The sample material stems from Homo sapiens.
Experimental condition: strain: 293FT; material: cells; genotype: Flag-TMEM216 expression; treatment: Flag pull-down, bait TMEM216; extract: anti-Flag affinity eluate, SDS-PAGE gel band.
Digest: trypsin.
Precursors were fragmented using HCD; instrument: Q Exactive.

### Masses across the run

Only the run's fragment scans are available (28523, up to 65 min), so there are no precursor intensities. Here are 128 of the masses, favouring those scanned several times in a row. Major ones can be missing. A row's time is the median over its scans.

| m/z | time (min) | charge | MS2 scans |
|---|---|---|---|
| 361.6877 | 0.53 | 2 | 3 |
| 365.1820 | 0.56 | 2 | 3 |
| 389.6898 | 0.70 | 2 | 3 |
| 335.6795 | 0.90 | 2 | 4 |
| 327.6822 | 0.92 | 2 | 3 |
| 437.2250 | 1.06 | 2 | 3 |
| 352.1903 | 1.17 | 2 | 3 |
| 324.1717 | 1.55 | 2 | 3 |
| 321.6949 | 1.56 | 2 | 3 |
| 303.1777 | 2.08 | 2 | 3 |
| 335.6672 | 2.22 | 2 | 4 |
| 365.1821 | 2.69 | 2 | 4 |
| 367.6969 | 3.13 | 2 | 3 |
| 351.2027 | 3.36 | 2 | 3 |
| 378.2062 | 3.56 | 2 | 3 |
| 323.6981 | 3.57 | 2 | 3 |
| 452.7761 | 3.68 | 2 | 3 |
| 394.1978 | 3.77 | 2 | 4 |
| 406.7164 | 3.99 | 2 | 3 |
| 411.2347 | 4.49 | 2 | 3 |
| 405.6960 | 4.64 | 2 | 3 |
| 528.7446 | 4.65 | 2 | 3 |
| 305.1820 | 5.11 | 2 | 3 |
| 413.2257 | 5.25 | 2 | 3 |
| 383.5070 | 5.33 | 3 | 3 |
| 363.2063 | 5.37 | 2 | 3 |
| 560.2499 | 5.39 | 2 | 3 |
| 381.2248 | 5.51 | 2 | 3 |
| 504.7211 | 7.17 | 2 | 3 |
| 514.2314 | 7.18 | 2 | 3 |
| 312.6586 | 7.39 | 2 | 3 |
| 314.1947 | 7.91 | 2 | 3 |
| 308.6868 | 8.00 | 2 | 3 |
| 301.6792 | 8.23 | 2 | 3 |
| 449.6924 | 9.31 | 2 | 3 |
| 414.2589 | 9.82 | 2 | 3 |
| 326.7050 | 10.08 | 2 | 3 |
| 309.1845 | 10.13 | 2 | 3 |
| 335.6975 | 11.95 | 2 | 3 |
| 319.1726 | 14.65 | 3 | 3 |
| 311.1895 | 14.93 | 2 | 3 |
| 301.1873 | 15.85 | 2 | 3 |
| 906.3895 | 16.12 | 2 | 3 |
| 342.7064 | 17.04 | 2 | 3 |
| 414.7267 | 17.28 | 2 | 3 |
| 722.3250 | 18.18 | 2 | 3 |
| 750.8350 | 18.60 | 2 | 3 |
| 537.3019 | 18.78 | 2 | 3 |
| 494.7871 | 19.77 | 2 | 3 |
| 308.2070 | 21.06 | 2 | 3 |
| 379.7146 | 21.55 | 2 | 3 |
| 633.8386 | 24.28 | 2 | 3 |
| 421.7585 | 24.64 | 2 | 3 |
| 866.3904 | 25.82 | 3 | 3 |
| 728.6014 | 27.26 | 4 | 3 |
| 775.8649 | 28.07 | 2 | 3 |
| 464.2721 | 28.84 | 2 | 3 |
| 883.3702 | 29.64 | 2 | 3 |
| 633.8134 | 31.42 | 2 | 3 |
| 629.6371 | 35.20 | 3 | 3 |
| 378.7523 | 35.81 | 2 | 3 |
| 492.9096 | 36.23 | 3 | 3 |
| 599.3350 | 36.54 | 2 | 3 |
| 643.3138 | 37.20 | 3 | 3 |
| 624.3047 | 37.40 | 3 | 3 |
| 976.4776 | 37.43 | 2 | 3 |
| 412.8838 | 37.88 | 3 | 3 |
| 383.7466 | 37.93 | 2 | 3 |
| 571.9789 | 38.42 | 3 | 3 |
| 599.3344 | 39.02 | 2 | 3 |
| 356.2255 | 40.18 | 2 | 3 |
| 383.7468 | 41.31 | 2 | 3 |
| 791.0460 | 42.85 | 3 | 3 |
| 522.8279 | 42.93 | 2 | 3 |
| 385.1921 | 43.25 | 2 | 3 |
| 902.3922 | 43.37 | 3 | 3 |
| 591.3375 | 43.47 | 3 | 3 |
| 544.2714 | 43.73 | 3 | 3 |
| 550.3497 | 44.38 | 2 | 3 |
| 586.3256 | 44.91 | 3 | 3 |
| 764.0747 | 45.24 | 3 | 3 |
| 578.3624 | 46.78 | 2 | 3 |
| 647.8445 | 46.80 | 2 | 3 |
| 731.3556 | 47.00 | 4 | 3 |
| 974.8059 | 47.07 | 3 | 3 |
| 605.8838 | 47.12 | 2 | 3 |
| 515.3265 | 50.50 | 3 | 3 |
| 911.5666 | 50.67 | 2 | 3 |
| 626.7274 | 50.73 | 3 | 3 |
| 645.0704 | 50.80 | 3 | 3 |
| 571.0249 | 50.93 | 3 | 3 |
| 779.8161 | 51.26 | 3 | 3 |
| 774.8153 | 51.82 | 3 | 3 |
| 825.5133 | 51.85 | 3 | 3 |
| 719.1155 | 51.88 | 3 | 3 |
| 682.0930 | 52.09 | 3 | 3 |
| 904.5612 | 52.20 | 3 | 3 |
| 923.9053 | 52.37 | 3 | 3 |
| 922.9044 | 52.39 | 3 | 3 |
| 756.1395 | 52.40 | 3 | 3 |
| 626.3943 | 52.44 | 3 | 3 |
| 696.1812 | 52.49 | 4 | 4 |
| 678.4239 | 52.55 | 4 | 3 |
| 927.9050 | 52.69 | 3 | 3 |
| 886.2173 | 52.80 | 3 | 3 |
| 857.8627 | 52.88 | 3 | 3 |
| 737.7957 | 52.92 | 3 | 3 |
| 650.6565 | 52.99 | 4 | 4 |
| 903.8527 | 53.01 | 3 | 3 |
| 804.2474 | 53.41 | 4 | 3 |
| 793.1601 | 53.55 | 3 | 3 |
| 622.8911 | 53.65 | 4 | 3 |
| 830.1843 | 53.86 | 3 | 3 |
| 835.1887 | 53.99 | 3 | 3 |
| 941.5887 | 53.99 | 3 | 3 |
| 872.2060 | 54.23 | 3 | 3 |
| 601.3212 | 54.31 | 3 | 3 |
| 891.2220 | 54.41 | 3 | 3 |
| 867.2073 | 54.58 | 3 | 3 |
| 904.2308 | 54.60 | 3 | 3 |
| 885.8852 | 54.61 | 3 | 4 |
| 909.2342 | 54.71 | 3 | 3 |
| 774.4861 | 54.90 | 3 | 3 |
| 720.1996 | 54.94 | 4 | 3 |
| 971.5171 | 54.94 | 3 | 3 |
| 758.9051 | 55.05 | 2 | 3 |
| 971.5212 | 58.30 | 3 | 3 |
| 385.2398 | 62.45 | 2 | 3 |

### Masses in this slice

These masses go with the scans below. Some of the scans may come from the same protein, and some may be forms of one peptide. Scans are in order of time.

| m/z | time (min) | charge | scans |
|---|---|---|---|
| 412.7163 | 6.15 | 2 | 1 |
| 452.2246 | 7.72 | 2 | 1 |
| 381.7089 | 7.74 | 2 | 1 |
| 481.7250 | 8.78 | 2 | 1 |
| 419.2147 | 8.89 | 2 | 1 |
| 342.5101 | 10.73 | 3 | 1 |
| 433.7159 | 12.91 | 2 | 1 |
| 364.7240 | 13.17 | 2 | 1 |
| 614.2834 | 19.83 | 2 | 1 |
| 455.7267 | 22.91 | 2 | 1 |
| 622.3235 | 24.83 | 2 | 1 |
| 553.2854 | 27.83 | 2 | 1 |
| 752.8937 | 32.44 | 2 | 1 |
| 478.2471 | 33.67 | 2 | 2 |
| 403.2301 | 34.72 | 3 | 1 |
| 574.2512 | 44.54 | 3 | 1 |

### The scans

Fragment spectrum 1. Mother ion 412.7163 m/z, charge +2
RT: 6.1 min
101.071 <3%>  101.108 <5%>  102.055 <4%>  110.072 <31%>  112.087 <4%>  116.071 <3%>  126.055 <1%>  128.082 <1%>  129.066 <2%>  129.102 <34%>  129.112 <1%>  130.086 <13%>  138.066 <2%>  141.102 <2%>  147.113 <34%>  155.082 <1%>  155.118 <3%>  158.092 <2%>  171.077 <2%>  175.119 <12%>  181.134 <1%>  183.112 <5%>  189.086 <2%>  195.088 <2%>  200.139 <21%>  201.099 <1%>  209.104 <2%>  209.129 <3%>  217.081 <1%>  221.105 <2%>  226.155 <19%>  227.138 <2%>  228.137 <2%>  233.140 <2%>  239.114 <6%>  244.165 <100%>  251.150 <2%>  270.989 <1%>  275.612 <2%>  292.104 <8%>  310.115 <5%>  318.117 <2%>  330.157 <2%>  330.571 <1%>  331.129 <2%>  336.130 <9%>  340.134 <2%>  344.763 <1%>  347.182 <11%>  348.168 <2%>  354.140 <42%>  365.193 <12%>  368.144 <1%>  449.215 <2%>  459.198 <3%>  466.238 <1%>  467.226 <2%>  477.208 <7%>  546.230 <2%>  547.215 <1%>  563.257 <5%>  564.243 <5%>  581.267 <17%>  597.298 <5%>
Ions assigned: y1 +K 147.113; y2 +P 244.165; y5 +HTD 597.298; b2 +NI 228.137; b3 +H 365.193; b4 +T 466.238; b5 +D 581.267; y1-H2O 129.102; y1-NH3 130.086; y2-H2O 226.155; y2-NH3 227.138; b3-H2O 347.182; b3-NH3 348.168; b4-NH3 449.215; b5-H2O 563.257; b5-NH3 564.243; a2 200.139; internal TD-CO 189.086; internal TD 217.081; internal HT-H2O 221.105; internal HT 239.114; internal IH 251.150; internal HTD-H2O 336.130; internal HTD 354.140; internal IHTD 467.226; immonium K 101.108; immonium H 110.072
Shortlist:
  NIHTDPK | 0.98

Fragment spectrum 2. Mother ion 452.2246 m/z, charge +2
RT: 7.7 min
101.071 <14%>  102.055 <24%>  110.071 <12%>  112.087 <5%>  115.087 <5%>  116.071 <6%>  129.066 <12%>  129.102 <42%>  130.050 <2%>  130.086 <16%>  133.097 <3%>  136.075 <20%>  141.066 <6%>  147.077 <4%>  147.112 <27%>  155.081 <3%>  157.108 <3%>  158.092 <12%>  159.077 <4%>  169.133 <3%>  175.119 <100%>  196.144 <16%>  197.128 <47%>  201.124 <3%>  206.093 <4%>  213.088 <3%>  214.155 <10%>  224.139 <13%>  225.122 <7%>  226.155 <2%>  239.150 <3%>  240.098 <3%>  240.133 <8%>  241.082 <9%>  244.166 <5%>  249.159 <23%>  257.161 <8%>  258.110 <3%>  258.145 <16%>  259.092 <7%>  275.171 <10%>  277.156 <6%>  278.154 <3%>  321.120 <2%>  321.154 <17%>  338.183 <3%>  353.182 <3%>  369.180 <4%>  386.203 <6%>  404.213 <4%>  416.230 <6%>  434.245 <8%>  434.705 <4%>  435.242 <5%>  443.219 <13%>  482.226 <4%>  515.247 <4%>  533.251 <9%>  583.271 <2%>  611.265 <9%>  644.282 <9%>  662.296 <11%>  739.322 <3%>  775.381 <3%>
Ions assigned: y1 +K 147.112; y2 +Q 275.171; y3 +E 404.213; y4 +E 533.251; y5 +E 662.296; y6 +L 775.381; y1-H2O 129.102; y1-NH3 130.086; y2-H2O 257.161; y2-NH3 258.145; y3-H2O 386.203; y4-H2O 515.247; y5-H2O 644.282; b2-H2O 224.139; b2-NH3 225.122; b3-H2O 353.182; b4-H2O 482.226; b5-H2O 611.265; b6-H2O 739.322; a1 101.071; a2 214.155; p-H2O^2 443.219; immonium E 102.055
Shortlist:
  QLEEEQK | 0.99

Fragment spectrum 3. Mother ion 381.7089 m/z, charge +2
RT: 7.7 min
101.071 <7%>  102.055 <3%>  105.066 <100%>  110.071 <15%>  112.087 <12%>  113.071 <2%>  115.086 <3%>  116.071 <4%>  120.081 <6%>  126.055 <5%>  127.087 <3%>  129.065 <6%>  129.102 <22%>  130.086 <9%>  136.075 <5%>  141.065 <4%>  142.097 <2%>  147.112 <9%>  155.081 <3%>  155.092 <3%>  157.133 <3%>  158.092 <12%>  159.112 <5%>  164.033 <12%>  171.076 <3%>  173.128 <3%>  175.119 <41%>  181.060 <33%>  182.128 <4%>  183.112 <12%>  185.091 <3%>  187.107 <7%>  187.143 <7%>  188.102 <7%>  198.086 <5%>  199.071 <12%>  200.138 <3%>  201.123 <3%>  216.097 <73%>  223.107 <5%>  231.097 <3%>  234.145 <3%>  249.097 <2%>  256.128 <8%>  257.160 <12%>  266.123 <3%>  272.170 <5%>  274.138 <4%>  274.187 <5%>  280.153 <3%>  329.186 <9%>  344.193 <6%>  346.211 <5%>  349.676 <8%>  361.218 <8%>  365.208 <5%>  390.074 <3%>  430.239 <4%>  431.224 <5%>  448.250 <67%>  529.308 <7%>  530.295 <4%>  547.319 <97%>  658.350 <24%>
Ions assigned: y1 +R 175.119; y2 +V 274.187; y3 +S 361.218; y4 +S 448.250; y5 +V 547.319; b2 +SQ 216.097; y1-NH3 158.092; y2-NH3 257.160; y3-NH3 344.193; y4-H2O 430.239; y4-NH3 431.224; y5-H2O 529.308; y5-NH3 530.295; y6-NH3 658.350; y6-H2O^2 329.186; b2-H2O 198.086; b2-NH3 199.071; a2 188.102; internal VS-CO 159.112; internal VS 187.107; internal VSS-H2O 256.128; internal VSS 274.138; immonium Q 101.071; immonium R-NH3 112.087
Shortlist:
  SQVSSVR | 0.99

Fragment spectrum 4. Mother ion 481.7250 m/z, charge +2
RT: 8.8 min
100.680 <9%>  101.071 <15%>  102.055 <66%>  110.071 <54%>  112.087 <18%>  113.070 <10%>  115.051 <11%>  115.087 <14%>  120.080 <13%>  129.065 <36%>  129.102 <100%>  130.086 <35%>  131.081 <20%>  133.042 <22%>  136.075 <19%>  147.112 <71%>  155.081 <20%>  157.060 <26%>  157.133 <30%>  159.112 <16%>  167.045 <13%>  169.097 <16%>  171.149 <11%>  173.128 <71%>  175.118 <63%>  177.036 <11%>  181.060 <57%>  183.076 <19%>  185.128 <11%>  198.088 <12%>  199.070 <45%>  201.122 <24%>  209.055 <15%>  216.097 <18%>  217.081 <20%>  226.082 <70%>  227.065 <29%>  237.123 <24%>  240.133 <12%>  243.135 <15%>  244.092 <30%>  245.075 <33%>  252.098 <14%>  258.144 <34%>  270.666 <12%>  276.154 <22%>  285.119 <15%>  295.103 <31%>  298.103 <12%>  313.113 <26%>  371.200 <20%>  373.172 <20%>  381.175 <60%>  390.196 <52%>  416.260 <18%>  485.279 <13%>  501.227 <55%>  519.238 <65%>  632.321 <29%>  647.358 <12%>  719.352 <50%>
Ions assigned: y1 +K 147.112; y2 +E 276.154; y3 +N 390.196; y4 +E 519.238; y5 +L 632.321; y6 +S 719.352; b2 +EN 244.092; y1-H2O 129.102; y1-NH3 130.086; y2-H2O 258.144; y3-NH3 373.172; y4-H2O 501.227; b2-H2O 226.082; b2-NH3 227.065; b3-H2O 313.113; a1 102.055; a2 216.097
Shortlist:
  ENSLENEK | 0.99

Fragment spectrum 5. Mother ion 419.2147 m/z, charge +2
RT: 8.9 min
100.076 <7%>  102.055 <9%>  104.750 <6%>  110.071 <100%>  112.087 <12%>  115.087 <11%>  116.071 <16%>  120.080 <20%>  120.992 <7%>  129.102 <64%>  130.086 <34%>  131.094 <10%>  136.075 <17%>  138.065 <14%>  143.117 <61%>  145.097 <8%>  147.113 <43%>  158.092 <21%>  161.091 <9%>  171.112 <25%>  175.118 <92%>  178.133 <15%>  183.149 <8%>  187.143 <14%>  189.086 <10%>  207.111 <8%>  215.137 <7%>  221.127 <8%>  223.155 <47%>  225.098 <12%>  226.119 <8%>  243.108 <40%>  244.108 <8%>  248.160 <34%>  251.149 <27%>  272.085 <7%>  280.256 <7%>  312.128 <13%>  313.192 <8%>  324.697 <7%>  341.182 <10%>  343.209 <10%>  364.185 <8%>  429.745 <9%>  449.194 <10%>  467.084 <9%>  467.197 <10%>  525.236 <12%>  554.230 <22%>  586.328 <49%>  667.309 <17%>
Ions assigned: y2 +HS 243.108; y4 +SH 467.197; y5 +S 554.230; y6 +I 667.309; b2 +GL 171.112; y2-H2O 225.098; a2 143.117; internal SSH 312.128; immonium H 110.071
Shortlist:
  GLISSHHS | 0.70

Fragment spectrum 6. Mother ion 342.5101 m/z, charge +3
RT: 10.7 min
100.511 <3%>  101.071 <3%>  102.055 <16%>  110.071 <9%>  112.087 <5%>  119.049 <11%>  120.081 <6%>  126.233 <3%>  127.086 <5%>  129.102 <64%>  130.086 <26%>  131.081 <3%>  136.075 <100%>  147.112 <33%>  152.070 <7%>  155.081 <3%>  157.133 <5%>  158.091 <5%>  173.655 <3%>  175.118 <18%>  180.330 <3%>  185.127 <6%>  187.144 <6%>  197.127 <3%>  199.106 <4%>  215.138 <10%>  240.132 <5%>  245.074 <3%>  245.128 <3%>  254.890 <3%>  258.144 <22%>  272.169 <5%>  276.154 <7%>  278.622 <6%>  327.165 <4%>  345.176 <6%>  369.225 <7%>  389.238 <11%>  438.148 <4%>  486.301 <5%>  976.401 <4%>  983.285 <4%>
Ions assigned: y1 +K 147.112; y2 +E 276.154; y3 +L 389.238; b3 +KTD 345.176; y1-H2O 129.102; y1-NH3 130.086; y2-H2O 258.144; b3-H2O 327.165; immonium E 102.055; immonium Y 136.075
Shortlist:
  KTDEYLEK | 0.95

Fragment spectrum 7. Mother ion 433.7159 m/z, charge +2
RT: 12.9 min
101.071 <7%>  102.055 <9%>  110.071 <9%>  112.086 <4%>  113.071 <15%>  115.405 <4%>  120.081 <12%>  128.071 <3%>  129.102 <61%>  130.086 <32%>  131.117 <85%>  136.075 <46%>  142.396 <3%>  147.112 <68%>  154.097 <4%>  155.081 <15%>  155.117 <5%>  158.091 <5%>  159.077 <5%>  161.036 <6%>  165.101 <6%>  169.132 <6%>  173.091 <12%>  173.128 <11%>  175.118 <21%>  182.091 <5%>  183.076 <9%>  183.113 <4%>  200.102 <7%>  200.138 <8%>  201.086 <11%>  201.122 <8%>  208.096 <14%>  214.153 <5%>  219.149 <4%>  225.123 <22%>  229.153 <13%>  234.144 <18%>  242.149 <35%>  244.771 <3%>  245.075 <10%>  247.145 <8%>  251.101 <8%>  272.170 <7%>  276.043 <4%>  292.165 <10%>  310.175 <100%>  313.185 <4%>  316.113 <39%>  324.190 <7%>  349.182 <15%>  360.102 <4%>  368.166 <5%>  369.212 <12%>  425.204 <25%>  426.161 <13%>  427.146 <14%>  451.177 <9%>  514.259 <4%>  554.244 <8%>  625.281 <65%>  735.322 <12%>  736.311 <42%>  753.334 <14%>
Ions assigned: y1 +K 147.112; y2 +Y 310.175; y3 +D 425.204; y4 +E 554.244; y5 +A 625.281; y6 +Q 753.334; b2 +LQ 242.149; b3 +A 313.185; y1-H2O 129.102; y1-NH3 130.086; y2-H2O 292.165; y6-H2O 735.322; y6-NH3 736.311; y6-H2O^2 368.166; b2-NH3 225.123; a2 214.153; internal AE-CO 173.091; internal AE-H2O 183.076; internal QA 200.102; internal AE 201.086; internal ED 245.075; internal AED 316.113; immonium Q 101.071; immonium E 102.055; immonium Y 136.075
Shortlist:
  LQAEDYK | 0.99

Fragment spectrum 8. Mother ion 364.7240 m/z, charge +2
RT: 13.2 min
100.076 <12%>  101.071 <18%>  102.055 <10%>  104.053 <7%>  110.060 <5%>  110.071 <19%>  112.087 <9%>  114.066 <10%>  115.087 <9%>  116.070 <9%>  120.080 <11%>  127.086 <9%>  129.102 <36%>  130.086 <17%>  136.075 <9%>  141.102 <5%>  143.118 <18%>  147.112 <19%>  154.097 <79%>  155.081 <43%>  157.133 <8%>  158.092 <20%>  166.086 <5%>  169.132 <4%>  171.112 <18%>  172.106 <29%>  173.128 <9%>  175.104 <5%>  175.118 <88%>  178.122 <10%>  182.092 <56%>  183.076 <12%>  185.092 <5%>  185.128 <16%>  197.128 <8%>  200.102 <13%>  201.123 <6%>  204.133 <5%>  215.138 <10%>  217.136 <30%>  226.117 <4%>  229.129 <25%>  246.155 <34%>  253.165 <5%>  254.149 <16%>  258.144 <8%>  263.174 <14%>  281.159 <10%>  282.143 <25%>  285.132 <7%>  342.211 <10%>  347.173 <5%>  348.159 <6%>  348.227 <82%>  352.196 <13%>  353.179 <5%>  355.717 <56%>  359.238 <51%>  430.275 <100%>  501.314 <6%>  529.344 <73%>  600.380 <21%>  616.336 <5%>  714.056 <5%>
Ions assigned: y1 +R 175.118; y2 +A 246.155; y3 +L 359.238; y4 +A 430.275; y5 +V 529.344; y6 +A 600.380; b2 +QA 200.102; y1-NH3 158.092; y2-NH3 229.129; y3-NH3 342.211; b2-H2O 182.092; b2-NH3 183.076; b3-H2O 281.159; b3-NH3 282.143; b4-H2O 352.196; b4-NH3 353.179; a1 101.071; a2 172.106; p-H2O^2 355.717; internal AV-CO 143.118; internal AL-CO 157.133; internal AV 171.112; internal AL 185.128; immonium R-NH3 112.087
Shortlist:
  QAVALAR | 0.99

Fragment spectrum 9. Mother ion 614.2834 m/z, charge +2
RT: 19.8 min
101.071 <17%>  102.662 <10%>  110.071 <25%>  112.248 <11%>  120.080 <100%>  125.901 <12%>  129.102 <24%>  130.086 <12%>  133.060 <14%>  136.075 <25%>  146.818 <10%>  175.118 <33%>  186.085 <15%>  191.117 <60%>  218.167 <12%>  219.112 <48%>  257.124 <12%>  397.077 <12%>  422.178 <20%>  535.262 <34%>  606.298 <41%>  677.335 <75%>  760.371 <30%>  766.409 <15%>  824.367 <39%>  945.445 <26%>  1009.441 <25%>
Ions assigned: y1 +R 175.118; y3 +C(cam)S 422.178; y4 +L 535.262; y5 +A 606.298; y6 +A 677.335; y7 +M(ox) 824.367; y9 +GQ 1009.441; b2 +FA 219.112; y7-CH4SO 760.371; y9-CH4SO 945.445; a2 191.117; internal GQ 186.085; internal AGQ 257.124; immonium Q 101.071; immonium F 120.080
Shortlist:
  FAGQM(ox)AALC(cam)SR | 0.99

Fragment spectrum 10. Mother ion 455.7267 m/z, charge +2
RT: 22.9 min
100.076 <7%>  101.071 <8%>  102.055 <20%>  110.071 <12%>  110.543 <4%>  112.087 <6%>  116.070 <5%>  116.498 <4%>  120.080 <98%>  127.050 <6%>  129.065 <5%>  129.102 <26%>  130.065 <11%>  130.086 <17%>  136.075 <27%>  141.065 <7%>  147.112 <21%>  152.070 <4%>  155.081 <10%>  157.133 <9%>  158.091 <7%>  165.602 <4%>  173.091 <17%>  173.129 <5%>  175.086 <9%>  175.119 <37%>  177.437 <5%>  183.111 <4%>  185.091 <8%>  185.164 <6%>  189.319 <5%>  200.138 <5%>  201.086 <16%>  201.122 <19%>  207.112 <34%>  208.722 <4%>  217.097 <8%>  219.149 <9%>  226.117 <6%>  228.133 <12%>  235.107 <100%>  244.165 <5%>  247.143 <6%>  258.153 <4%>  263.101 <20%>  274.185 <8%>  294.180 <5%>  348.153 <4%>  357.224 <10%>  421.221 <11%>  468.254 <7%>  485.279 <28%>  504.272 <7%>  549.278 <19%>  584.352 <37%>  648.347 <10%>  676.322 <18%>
Ions assigned: y1 +R 175.119; y3 +VM(ox) 421.221; y4 +Q 549.278; y5 +V 648.347; b2 +DF 263.101; y1-NH3 158.091; y2-CH4SO 258.153; y3-CH4SO 357.224; y4-CH4SO 485.279; y5-CH4SO 584.352; a2 235.107; immonium Q 101.071; immonium R-NH3 112.087; immonium F 120.080
Shortlist:
  DFVQVM(ox)R | 0.60

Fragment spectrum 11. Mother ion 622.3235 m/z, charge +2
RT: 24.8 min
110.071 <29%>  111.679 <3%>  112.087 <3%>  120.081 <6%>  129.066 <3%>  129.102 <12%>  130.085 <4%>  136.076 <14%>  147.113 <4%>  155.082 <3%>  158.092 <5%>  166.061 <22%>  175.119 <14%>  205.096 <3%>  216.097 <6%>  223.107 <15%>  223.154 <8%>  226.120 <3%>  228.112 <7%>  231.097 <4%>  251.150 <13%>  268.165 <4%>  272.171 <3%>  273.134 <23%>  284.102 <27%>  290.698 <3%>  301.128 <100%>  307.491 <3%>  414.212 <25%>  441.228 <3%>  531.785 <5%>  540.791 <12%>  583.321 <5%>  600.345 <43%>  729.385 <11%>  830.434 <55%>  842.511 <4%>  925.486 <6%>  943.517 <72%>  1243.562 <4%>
Ions assigned: y1 +R 175.119; y6 600.345; y7 +E 729.385; y8 +T 830.434; y9 +L 943.517; y10^2 +H 540.791; b2 +YH 301.128; b3 +L 414.212; y1-NH3 158.092; y6-NH3 583.321; y10-H2O^2 531.785; a2 273.134; internal PG 155.082; internal HL-CO 223.154; internal TE 231.097; internal HL 251.150; internal PGL 268.165; immonium H 110.071; immonium R-NH3 112.087; immonium Y 136.076
Shortlist:
  YHLTEPGLASR | 0.99

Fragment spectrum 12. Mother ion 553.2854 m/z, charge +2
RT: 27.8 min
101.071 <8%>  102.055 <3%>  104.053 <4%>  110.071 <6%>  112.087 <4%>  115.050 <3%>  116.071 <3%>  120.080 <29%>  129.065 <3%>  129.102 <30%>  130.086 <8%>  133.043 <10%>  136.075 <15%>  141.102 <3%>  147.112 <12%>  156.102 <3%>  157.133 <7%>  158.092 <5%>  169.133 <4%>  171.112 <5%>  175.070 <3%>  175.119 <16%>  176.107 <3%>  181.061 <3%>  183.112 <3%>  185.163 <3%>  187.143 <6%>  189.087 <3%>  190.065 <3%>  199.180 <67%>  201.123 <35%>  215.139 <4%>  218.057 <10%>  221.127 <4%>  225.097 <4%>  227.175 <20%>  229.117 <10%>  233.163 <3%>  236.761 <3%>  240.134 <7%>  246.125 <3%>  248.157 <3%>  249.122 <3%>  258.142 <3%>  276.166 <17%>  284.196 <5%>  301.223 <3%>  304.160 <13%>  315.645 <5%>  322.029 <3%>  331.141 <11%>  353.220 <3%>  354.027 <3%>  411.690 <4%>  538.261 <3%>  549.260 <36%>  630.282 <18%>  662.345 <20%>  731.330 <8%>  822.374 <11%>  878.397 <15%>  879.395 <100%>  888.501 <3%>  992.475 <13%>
Ions assigned: y1 +R 175.119; y2 +T 276.166; y5 +GSE 549.260; y6 +L 662.345; y7 +C(cam) 822.374; y7^2 411.690; y8 +G 879.395; y9 +L 992.475; b2 +LL 227.175; b3 +G 284.196; y1-NH3 158.092; a2 199.180; internal LG 171.112; internal GC(cam)-CO 190.065; internal GC(cam) 218.057; internal LGS-H2O 240.134; internal LGS 258.142; internal LGC(cam) 331.141; immonium E 102.055; immonium R-NH3 112.087; immonium C(cam) 133.043
Shortlist:
  LLGC(cam)LGSETR | 0.99

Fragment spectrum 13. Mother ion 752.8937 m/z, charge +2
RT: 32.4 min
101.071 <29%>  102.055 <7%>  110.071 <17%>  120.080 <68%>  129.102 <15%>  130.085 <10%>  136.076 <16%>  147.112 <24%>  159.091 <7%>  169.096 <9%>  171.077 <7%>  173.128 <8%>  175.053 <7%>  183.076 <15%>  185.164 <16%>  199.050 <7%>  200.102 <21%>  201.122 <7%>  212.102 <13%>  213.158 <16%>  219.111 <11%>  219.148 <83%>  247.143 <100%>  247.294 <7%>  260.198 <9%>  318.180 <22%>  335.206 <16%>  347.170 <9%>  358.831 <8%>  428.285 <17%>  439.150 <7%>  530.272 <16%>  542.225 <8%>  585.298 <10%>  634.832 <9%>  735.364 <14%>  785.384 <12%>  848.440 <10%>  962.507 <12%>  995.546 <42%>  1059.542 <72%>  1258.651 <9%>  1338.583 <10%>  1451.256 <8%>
Ions assigned: y1 +K 147.112; y6 735.364; y7 +L 848.440; y8 +N 962.507; y9 +P 1059.542; y9^2 530.272; y11 +AQ 1258.651; b2 +VF 247.143; b3 +A 318.180; y1-H2O 129.102; y1-NH3 130.085; y9-CH4SO 995.546; y10-H2O^2 585.298; a2 219.148; internal AQ 200.102; internal PN 212.102; internal FA 219.111; internal FAQ 347.170; immonium Q 101.071; immonium E 102.055; immonium F 120.080
Shortlist:
  VFAQPNLAEM(ox)IQK | 0.99

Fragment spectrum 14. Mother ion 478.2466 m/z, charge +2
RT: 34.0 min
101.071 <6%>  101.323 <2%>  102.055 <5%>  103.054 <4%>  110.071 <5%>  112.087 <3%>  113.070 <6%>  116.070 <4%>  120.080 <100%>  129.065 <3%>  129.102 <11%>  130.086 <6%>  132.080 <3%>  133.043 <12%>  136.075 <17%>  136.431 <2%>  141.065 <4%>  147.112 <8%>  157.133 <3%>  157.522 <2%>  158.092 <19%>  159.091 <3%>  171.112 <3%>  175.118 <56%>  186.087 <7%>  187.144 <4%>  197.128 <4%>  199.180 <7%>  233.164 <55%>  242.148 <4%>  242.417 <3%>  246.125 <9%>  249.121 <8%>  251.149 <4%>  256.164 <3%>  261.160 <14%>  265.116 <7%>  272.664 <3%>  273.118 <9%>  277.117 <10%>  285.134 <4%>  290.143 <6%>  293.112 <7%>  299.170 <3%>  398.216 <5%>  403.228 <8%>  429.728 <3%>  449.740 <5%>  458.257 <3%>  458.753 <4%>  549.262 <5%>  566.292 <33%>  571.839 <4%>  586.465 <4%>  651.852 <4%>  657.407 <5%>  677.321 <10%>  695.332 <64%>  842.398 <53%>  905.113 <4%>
Ions assigned: y1 +R 175.118; y2 +D 290.143; y3 +L 403.228; y4 +Y 566.292; y5 +E 695.332; y6 +F 842.398; b2 +IF 261.160; y1-NH3 158.092; y2-NH3 273.118; y4-NH3 549.262; y5-H2O 677.321; a2 233.164; internal FE-CO 249.121; internal EY-CO 265.116; internal FE 277.117; internal EY 293.112; immonium E 102.055; immonium R-NH3 112.087; immonium F 120.080; immonium Y 136.075
Shortlist:
  IFEYLDR | 0.99

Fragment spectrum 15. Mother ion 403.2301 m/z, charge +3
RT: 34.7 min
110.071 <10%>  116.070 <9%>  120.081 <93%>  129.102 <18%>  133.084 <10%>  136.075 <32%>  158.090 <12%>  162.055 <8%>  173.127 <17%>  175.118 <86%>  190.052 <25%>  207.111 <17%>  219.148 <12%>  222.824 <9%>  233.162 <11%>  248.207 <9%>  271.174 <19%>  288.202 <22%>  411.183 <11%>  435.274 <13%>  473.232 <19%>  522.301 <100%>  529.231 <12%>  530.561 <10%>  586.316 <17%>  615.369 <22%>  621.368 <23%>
Ions assigned: y1 +R 175.118; y2 +L 288.202; y3 +F 435.274; y4 +S 522.301; y5 +V 621.368; b4 473.232; b5 +L 586.316; y1-NH3 158.090; y2-NH3 271.174; immonium F 120.081
Shortlist:
  KTDQLVSFLR selected as M+1 | 0.90

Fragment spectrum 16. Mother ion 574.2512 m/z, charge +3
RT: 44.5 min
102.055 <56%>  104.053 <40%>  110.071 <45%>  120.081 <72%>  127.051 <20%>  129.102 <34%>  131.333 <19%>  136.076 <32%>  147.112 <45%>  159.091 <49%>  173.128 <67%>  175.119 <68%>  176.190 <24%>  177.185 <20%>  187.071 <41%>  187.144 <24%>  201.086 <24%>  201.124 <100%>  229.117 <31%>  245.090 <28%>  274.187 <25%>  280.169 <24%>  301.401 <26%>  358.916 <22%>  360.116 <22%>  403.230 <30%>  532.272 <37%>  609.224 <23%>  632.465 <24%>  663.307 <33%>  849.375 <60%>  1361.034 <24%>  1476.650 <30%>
Ions assigned: y1 +R 175.119; y2 +V 274.187; y3 +E 403.230; y4 +E 532.272; y5 +M 663.307; y7 +DA 849.375; b2 +AD 187.071; immonium E 102.055; immonium M 104.053
Shortlist:
  ADAEENLEDAMEEVR | 0.99

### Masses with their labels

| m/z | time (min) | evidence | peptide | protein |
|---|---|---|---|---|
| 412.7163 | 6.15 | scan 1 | NIHTDPK | LMBRD2 |
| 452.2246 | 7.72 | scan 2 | QLEEEQK | SYMPK (or a close relative) |
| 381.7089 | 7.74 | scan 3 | SQVSSVR | SYMPK |
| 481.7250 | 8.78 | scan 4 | ENSLENEK | GLMN |
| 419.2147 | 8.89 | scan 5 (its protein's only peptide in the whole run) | GLISSHHS (uncertain) | EXOC6B, if the peptide is right (rests on one peptide) |
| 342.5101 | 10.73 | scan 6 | KTDEYLEK | SMPD4 |
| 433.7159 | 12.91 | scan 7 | LQAEDYK | SMPD4 |
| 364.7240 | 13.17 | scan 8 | QAVALAR | TAP1 (or a close relative) |
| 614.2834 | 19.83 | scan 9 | FAGQM(ox)AALC(cam)SR | SMPD4 |
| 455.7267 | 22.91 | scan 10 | DFVQVM(ox)R (uncertain) | - |
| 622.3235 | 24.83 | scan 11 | YHLTEPGLASR | SMPD4 |
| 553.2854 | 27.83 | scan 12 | LLGC(cam)LGSETR | TAP1 |
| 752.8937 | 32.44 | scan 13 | VFAQPNLAEM(ox)IQK | SMPD4 |
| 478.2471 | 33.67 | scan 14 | IFEYLDR | TAP1 (or a close relative) |
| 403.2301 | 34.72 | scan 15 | KTDQLVSFLR selected as M+1 | PPP6R1 |
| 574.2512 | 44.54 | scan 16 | ADAEENLEDAMEEVR | LMBRD2 |

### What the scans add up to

- Scans 1 and 16: 2 peptides of G-protein coupled receptor-associated protein LMBRD2 (LMBRD2, Q68DH5). These scans cover residues 238-252 and 615-621 of its 695 residues.
- Scans 2 and 3: 2 peptides of Symplekin (SYMPK, Q92797). These scans cover residues 292-298 and 1152-1158 of its 1274 residues. 1 of the peptides could also come from a close relative.
- Scans 6, 7, 9, 11 and 13: 5 peptides of Sphingomyelin phosphodiesterase 4 (SMPD4, Q9NXE4). These scans cover residues 139-145, 511-523, 653-660, 758-768 and 778-788 of its 866 residues.
- Scans 8, 12 and 14: 3 peptides of Antigen peptide transporter 1 (TAP1, Q03518). These scans cover residues 176-185, 478-484 and 649-655 of its 748 residues. 2 of the peptides could also come from a close relative.